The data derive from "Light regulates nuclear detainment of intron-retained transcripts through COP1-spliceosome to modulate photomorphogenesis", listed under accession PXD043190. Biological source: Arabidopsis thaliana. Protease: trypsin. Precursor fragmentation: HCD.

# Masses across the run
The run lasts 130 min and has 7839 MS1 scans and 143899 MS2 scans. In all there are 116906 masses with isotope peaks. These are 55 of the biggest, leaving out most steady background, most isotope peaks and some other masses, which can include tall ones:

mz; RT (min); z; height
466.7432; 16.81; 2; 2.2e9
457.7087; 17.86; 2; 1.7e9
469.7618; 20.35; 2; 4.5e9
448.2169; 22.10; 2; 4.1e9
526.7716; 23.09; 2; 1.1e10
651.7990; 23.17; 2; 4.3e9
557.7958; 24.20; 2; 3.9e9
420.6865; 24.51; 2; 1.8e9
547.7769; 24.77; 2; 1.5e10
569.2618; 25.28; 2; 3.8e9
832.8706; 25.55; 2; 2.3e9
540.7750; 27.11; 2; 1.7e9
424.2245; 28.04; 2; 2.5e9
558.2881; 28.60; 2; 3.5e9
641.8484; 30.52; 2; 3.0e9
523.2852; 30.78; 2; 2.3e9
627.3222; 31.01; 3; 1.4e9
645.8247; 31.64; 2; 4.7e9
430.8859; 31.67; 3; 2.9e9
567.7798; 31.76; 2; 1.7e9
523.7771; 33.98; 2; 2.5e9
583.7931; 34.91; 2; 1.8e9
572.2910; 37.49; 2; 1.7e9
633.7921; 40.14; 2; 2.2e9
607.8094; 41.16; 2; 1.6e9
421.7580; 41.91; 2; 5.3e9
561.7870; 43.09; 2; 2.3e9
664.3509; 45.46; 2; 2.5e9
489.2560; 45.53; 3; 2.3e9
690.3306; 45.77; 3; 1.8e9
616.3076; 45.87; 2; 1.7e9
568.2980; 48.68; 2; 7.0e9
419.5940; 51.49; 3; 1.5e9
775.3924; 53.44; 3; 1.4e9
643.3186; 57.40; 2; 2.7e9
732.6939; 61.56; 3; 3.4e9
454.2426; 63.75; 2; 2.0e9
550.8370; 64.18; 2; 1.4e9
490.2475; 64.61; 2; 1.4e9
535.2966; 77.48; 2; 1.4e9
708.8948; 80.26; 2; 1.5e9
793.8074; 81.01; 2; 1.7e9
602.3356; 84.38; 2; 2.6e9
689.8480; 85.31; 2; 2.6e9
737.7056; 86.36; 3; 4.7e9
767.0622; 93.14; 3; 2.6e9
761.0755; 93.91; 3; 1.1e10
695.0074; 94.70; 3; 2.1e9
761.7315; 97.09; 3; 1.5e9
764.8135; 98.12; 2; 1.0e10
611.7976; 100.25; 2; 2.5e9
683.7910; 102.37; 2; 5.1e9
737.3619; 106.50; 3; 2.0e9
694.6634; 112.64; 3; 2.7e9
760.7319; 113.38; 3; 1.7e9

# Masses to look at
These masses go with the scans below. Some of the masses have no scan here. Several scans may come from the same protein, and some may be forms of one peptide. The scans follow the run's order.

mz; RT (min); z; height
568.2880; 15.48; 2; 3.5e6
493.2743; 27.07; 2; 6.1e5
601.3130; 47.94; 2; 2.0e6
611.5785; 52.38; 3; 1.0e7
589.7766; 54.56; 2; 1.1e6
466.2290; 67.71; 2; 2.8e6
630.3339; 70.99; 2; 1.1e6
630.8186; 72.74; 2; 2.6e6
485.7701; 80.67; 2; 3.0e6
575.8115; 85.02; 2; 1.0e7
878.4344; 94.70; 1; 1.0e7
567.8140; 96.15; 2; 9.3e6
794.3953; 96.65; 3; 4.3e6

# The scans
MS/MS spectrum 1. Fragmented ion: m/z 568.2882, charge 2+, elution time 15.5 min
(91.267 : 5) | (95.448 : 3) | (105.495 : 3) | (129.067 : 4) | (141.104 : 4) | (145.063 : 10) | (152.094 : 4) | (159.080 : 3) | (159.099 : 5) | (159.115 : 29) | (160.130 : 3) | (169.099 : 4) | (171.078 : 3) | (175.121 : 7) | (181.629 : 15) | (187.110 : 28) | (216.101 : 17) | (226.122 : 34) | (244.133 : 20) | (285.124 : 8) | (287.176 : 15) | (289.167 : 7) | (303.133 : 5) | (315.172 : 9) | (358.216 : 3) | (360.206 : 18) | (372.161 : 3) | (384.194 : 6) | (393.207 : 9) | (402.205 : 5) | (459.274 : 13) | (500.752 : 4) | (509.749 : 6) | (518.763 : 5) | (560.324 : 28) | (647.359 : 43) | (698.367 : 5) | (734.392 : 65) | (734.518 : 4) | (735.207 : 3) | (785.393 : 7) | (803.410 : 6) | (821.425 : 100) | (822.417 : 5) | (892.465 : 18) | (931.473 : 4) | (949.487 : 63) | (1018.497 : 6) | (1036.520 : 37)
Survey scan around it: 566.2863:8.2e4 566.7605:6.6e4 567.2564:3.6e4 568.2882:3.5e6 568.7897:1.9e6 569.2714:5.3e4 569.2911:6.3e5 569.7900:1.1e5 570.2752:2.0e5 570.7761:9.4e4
Explained peaks: 175.121 y1 +R; 289.167 y2 +N; 360.206 y3 +A; 459.274 y4 +V; 560.324 y5 +T; 647.359 y6 +S; 734.392 y7 +S; 821.425 y8 +S; 892.465 y9 +A; 949.487 y10 +G; 1036.520 y11 +S; 518.763 y11 2+; 187.110 b2 +VS; 244.133 b3 +G; 315.172 b4 +A; 402.205 b5 +S; 803.410 y8-H2O; 931.473 y10-H2O; 169.099 b2-H2O; 226.122 b3-H2O; 384.194 b5-H2O; 159.115 a2; 287.176 a4; 129.067 internal-GA; 145.063 internal-SG; 159.080 internal-AS; 216.101 internal-SGA; 303.133 internal-SGAS
Proposed peptide: VSGASSSTVANR (prob. 0.99)

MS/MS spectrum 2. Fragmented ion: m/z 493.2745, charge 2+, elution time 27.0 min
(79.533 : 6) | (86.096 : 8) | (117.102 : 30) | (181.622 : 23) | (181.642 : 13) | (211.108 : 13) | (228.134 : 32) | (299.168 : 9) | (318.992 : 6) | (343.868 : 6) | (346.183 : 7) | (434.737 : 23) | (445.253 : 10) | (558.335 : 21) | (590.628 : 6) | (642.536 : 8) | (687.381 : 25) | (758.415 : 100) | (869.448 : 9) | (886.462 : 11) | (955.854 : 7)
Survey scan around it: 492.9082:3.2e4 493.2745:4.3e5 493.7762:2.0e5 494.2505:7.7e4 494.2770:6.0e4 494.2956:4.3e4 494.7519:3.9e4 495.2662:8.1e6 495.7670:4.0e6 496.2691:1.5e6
Explained peaks: 346.183 y3 +NGR; 445.253 y4 +V; 558.335 y5 +L; 687.381 y6 +E; 758.415 y7 +A; 886.462 y8 +Q; 228.134 b2 +VQ; 299.168 b3 +A; 869.448 y8-NH3; 434.737 y8-H2O 2+; 211.108 b2-NH3; 86.096 imm(L/I)
Proposed peptide: VQAELVNGR (prob. 0.99)

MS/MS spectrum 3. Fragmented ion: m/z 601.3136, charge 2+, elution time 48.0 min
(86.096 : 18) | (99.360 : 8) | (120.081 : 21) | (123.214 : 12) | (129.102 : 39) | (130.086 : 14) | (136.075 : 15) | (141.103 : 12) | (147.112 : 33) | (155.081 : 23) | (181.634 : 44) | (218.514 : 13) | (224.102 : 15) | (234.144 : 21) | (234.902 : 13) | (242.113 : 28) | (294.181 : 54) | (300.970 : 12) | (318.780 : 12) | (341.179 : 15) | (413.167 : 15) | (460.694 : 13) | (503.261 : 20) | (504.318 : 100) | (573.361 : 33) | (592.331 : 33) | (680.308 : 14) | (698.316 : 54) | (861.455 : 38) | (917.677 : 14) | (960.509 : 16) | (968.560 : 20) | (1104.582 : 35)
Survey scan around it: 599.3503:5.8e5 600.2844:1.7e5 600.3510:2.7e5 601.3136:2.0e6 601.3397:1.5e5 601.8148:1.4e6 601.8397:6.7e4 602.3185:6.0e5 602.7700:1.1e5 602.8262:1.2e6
Explained peaks: 147.112 y1 +K; 294.181 y2 +F; 504.318 y4 +PI; 861.455 y7 +NQD; 960.509 y8 +V; 1104.582 y10 +GS; 155.081 b2 +PG; 242.113 b3 +S; 341.179 b4 +V; 698.316 b7 +NQD; 129.102 y1-H2O; 130.086 y1-NH3; 224.102 b3-H2O; 680.308 b7-H2O; 86.096 imm(L/I); 120.081 imm(F)
Proposed peptide: PGSVNQDPIFK (prob. 0.99)

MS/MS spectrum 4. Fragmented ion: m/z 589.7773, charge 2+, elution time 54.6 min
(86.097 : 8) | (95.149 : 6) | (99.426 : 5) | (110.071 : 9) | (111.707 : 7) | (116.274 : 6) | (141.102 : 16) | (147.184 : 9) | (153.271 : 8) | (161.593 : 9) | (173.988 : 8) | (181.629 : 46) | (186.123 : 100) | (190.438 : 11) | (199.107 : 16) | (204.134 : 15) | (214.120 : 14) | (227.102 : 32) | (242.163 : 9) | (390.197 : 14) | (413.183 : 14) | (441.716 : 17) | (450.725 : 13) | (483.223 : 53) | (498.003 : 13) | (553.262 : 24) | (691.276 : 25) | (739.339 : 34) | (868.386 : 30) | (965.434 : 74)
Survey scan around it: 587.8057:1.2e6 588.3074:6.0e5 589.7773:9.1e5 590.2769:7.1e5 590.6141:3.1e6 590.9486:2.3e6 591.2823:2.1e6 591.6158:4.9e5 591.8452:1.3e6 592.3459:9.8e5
Explained peaks: 204.134 y2 +GK; 390.197 y4 +DA; 553.262 y5 +Y; 739.339 y6 +W; 868.386 y7 +E; 965.434 y8 +P; 483.223 y8 2+; 214.120 b2 +NV; 186.123 a2; 199.107 internal-PE-CO; 227.102 internal-PE; 413.183 internal-PEW; 691.276 internal-PEWYD
Proposed peptide: NVPEWYDAGK (prob. 0.99)

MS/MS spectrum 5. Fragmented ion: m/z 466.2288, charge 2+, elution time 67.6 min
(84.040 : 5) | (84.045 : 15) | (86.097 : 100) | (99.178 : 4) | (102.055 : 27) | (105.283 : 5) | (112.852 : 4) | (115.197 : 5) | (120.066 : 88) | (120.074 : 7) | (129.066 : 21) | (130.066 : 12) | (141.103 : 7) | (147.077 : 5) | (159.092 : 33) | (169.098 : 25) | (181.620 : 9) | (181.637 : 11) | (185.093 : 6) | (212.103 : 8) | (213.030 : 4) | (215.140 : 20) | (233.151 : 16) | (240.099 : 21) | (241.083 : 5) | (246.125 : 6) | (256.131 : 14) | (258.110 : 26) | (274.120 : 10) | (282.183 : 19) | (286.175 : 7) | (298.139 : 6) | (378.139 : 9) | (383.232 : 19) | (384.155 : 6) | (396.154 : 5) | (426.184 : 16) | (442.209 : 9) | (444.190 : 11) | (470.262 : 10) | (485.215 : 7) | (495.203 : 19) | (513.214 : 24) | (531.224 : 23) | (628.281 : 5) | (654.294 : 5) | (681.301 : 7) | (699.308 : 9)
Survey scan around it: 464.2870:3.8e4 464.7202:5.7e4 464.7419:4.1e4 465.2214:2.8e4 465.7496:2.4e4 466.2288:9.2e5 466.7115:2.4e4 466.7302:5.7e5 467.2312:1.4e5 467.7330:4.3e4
Explained peaks: 120.066 y1 +T; 233.151 y2 +L; 258.110 b2 +EQ; 444.190 b3 +W; 531.224 b4 +S; 628.281 b5 +P; 699.308 b6 +A; 215.140 y2-H2O; 286.175 y3-H2O; 383.232 y4-H2O; 470.262 y5-H2O; 240.099 b2-H2O; 241.083 b2-NH3; 426.184 b3-H2O; 513.214 b4-H2O; 681.301 b6-H2O; 102.055 a1; 141.103 internal-PA-CO; 169.098 internal-PA; 185.093 internal-SP; 246.125 internal-WS-CO; 256.131 internal-SPA; 274.120 internal-WS; 282.183 internal-PAL; 442.209 internal-WSPA; 84.045 imm(E-H2O); 86.097 imm(L/I); 159.092 imm(W)
Proposed peptide: EQWSPALT (prob. 0.99)

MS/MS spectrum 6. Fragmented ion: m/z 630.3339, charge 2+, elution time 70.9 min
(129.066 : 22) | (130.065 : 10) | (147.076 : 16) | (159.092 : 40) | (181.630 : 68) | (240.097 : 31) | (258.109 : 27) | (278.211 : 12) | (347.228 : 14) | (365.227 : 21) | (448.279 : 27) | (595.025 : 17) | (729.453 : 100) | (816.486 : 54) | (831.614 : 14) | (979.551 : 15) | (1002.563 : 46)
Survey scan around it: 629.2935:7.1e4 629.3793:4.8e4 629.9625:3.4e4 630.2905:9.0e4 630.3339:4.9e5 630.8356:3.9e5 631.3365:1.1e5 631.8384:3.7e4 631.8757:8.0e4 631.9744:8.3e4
Explained peaks: 347.228 y3 +ISK; 448.279 y4 +T; 729.453 y7 +PAL; 365.227 y7 2+; 816.486 y8 +S; 1002.563 y9 +W; 258.109 b2 +EQ; 240.097 b2-H2O; 159.092 imm(W)
Proposed peptide: EQWSPALTISK (prob. 0.99)

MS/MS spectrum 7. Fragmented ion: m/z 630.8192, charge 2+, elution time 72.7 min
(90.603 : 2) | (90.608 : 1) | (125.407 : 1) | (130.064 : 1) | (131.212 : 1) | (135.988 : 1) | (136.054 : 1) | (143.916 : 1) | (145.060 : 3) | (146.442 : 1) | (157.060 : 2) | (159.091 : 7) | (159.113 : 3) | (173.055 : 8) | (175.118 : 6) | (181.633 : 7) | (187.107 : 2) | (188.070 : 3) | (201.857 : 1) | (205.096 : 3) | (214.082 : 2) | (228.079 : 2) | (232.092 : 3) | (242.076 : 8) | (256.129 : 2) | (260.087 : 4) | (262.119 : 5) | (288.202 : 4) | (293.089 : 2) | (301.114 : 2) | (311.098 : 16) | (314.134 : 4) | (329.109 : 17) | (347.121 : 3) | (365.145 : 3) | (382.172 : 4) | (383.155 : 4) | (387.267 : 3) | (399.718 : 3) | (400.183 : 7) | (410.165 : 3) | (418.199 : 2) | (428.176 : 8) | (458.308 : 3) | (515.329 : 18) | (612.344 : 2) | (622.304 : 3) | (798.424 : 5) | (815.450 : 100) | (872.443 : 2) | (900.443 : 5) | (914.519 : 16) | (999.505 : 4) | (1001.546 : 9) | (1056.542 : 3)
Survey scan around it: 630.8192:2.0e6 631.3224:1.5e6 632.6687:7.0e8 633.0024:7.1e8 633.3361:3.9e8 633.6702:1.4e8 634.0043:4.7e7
Explained peaks: 175.118 y1 +R; 288.202 y2 +L; 387.267 y3 +V; 458.308 y4 +A; 515.329 y5 +G; 815.450 y7 +WN; 914.519 y8 +V; 1001.546 y9 +S; 173.055 b2 +DG; 260.087 b3 +S; 347.121 b4 +S; 612.344 y6-NH3; 798.424 y7-NH3; 399.718 y7-NH3 2+; 242.076 b3-H2O; 329.109 b4-H2O; 428.176 b5-H2O; 145.060 a2; 232.092 a3; 622.304 prec-NH3 2+; 159.113 internal-SV-CO; 187.107 internal-SV; 159.091 imm(W)
Proposed peptide: DGSSVWNGAVLR (prob. 0.99)

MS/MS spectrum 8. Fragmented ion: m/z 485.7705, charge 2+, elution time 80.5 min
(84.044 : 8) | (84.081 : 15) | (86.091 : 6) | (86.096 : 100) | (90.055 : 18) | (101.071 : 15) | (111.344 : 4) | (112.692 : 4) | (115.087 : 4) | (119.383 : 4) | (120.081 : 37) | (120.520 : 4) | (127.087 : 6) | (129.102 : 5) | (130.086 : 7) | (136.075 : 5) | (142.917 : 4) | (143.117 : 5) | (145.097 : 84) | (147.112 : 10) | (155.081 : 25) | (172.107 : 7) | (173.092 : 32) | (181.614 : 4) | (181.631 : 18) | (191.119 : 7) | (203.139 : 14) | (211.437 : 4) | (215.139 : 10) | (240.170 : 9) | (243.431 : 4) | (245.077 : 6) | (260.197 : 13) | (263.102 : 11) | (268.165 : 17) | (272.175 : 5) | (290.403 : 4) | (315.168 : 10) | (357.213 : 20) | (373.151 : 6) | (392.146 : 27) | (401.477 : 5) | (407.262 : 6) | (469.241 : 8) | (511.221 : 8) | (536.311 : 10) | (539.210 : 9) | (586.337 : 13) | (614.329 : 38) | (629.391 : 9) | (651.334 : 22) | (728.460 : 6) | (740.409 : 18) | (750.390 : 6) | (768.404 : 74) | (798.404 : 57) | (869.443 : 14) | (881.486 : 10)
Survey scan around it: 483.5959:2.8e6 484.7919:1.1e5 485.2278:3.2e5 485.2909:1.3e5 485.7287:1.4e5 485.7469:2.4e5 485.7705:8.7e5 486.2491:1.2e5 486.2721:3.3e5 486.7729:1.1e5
Explained peaks: 90.055 y1 +A; 203.139 y2 +L; 357.213 y4 +PG; 315.168 b3 +KGE; 614.329 b5 +WL; 768.404 b7 +PG; 881.486 b8 +L; 750.390 b7-H2O; 586.337 a5; 740.409 a7; 268.165 internal-LPG; 373.151 internal-GEW; 84.044 imm(E-H2O); 84.081 imm(K-NH3); 86.096 imm(L/I)
Proposed peptide: KGEWLPGLA (prob. 0.95)

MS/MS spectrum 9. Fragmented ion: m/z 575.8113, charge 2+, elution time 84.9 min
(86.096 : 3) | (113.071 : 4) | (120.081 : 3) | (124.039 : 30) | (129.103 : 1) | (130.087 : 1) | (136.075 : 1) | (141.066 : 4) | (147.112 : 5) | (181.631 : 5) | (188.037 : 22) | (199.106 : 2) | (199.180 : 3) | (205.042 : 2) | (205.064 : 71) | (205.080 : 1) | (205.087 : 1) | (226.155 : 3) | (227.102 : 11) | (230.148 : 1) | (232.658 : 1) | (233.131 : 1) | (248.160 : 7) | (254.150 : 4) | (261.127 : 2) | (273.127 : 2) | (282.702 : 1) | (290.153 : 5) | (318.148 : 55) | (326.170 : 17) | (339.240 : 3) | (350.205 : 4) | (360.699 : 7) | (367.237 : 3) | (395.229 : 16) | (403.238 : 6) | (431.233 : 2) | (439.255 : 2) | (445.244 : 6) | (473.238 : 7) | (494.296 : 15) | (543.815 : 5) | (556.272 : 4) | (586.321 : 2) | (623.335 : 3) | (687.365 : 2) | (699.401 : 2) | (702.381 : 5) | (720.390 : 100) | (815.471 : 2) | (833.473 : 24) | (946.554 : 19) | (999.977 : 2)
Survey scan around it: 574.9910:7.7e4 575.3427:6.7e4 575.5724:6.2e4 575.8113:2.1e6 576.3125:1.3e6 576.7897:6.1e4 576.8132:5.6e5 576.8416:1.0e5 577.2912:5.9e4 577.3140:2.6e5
Explained peaks: 147.112 y1 +K; 248.160 y2 +T; 395.229 y3 +F; 494.296 y4 +V; 623.335 y5 +E; 720.390 y6 +P; 360.699 y6 2+; 833.473 y7 +L; 946.554 y8 +L; 205.064 b2 +GM[Oxidation]; 318.148 b3 +L; 431.233 b4 +L; 129.103 y1-H2O; 130.087 y1-NH3; 230.148 y2-H2O; 702.381 y6-H2O; 815.471 y7-H2O; 141.066 b2-CH4SO; 254.150 b3-CH4SO; 290.153 a3; 403.238 a4; 543.815 prec-CH4SO 2+; 199.106 internal-PE-CO; 227.102 internal-PE; 233.131 internal-M[Oxidation]L-CO; 261.127 internal-M[Oxidation]L; 326.170 internal-PEV; 439.255 internal-LPEV; 473.238 internal-PEVF; 86.096 imm(L/I); 120.081 imm(F)
Proposed peptide: GM[Oxidation]LLPEVFTK (prob. 0.99)

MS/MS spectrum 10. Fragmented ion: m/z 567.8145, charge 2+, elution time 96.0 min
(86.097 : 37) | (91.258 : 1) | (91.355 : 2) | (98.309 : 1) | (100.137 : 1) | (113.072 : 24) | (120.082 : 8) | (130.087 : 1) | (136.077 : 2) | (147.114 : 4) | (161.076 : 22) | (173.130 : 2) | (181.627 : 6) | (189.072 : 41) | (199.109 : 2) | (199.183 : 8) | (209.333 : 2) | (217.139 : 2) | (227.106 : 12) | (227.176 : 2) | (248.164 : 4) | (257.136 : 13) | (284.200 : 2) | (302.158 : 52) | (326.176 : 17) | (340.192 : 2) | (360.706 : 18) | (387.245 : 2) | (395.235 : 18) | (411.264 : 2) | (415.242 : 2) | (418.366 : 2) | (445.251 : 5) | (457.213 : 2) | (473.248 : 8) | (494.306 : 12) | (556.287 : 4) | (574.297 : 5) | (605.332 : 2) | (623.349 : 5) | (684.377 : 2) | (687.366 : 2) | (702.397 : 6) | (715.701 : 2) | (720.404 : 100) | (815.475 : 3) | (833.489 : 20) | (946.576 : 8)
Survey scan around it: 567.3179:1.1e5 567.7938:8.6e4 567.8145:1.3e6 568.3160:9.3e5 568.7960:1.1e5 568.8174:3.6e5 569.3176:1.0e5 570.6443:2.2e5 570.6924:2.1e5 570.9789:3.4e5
Compared with scan 9, this peptide measures about 15.99 Da lighter. Shared peaks include scan 9's y2, y3, y4, y5, y6, y6 2+, y7 and y8. Shifted by that mass: scan 9's b2 to 189.072, b3 to 302.158, b4 to 415.242.
Explained peaks: 147.114 y1 +K; 248.164 y2 +T; 395.235 y3 +F; 494.306 y4 +V; 623.349 y5 +E; 720.404 y6 +P; 360.706 y6 2+; 833.489 y7 +L; 946.576 y8 +L; 189.072 b2 +GM; 302.158 b3 +L; 415.242 b4 +L; 130.087 y1-NH3; 702.397 y6-H2O; 815.475 y7-H2O; 161.076 a2; 199.109 internal-PE-CO; 227.106 internal-PE; 326.176 internal-PEV; 340.192 internal-LPE; 473.248 internal-PEVF; 574.297 internal-PEVFT; 86.097 imm(L/I); 120.082 imm(F)
Proposed peptide: GMLLPEVFTK (prob. 0.99)

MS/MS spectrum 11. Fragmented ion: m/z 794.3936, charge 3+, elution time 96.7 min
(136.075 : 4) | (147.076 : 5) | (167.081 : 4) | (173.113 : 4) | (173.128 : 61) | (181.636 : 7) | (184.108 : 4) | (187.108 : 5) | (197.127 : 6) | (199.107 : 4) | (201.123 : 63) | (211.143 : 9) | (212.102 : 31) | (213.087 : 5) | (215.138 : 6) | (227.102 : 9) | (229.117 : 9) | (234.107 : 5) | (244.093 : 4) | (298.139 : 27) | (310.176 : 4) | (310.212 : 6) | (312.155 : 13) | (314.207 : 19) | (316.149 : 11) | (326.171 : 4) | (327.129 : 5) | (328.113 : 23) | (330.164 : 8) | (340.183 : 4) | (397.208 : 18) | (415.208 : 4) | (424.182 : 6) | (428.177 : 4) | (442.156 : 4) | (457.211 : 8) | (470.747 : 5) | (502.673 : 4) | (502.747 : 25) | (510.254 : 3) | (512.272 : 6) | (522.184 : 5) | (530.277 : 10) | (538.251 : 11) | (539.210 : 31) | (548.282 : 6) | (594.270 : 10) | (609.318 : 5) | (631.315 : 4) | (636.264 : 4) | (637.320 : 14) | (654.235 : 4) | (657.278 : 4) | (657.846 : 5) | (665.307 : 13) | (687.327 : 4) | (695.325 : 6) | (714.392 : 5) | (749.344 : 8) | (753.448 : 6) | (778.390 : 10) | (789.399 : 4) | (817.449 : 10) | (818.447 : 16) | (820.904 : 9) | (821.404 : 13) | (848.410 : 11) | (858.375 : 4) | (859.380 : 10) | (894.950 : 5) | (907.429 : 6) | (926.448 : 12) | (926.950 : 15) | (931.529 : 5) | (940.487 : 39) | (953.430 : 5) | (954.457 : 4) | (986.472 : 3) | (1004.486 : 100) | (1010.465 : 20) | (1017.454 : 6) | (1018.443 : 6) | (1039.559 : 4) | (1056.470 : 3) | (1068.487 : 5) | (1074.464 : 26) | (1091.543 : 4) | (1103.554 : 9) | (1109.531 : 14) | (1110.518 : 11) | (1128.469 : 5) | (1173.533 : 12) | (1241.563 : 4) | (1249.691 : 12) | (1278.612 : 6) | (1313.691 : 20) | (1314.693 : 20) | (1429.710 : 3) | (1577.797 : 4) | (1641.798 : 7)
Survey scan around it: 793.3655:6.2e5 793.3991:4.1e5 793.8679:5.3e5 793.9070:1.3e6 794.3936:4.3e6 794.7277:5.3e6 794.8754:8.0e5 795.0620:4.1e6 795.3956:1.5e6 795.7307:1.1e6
Explained peaks: 310.176 y2 +YK; 457.211 y3 +M[Oxidation]; 594.270 y4 +H; 665.307 y5 +A; 778.390 y6 +I; 907.429 y7 +E; 1004.486 y8 +P; 502.747 y8 2+; 1103.554 y9 +V; 1313.691 y11 +PL; 820.904 y14 2+ +PDD; 926.448 y16 2+ +PN; 201.123 b2 +SL; 314.207 b3 +L; 530.277 b5 +TD; 1068.487 b10; 1278.612 b12 +PL; 147.076 y2-NH3 2+; 714.392 y6-CH4SO; 940.487 y8-CH4SO; 986.472 y8-H2O; 470.747 y8-CH4SO 2+; 1039.559 y9-CH4SO; 1249.691 y11-CH4SO; 512.272 b5-H2O; 609.318 b6-H2O; 821.404 b8-NH3; 1109.531 b20-NH3 2+; 173.128 a2; 184.108 internal-PN-CO; 197.127 internal-VP; 199.107 internal-PE-CO; 211.143 internal-PL; 212.102 internal-PN; 213.087 internal-DP; 215.138 internal-LT; 227.102 internal-PE; 310.212 internal-PLV; 312.155 internal-LTD-H2O; 326.171 internal-DPL; 327.129 internal-DPN; 328.113 internal-PDD; 330.164 internal-LTD; 340.183 internal-PEI; 424.182 internal-DPNP; 428.177 internal-TDPN; 442.156 internal-NPDD; 538.251 internal-PDDPL; 539.210 internal-PNPDD; 548.282 internal-PEIAH; 636.264 internal-PNPDDP; 637.320 internal-PDDPLV; 136.075 imm(Y); 926.950 y16 2+ iso1; 1314.693 y11 iso1
Proposed peptide: SLLTDPNPDDPLVPEIAHM[Oxidation]YK (prob. 0.99)

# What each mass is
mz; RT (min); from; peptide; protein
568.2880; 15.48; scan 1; VSGASSSTVANR; Expressed protein (O80858)
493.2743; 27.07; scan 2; VQAELVNGR; LHCA4
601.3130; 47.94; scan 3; PGSVNQDPIFK; LHCA4
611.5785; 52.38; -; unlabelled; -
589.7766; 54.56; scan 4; NVPEWYDAGK; LHCA4
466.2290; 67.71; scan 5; EQWSPALT; UBC28 (or a close relative)
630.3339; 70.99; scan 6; EQWSPALTISK; UBC28 (or a close relative)
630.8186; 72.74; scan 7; DGSSVWNGAVLR; GAMMACAL1 (or a close relative)
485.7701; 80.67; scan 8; KGEWLPGLA; LHCA4
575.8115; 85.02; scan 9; GM[Oxidation]LLPEVFTK; LHCA4
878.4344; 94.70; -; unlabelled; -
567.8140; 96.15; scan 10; GMLLPEVFTK; LHCA4
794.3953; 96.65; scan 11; SLLTDPNPDDPLVPEIAHM[Oxidation]YK; UBC28 (or a close relative)

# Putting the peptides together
- Scans 2, 3, 4, 8, 9 and 10: 5 peptides of Chlorophyll a-b binding protein 4, chloroplastic (LHCA4, P27521). These scans cover residues 54-62, 93-101, 109-118, 123-132 and 164-174 of its 251 residues.
- Scans 5, 6 and 11: 3 peptides of Ubiquitin-conjugating enzyme E2 28 (UBC28, Q94F47). These scans cover residues 91-101 and 108-128 of its 148 residues. Each could also come from a close relative.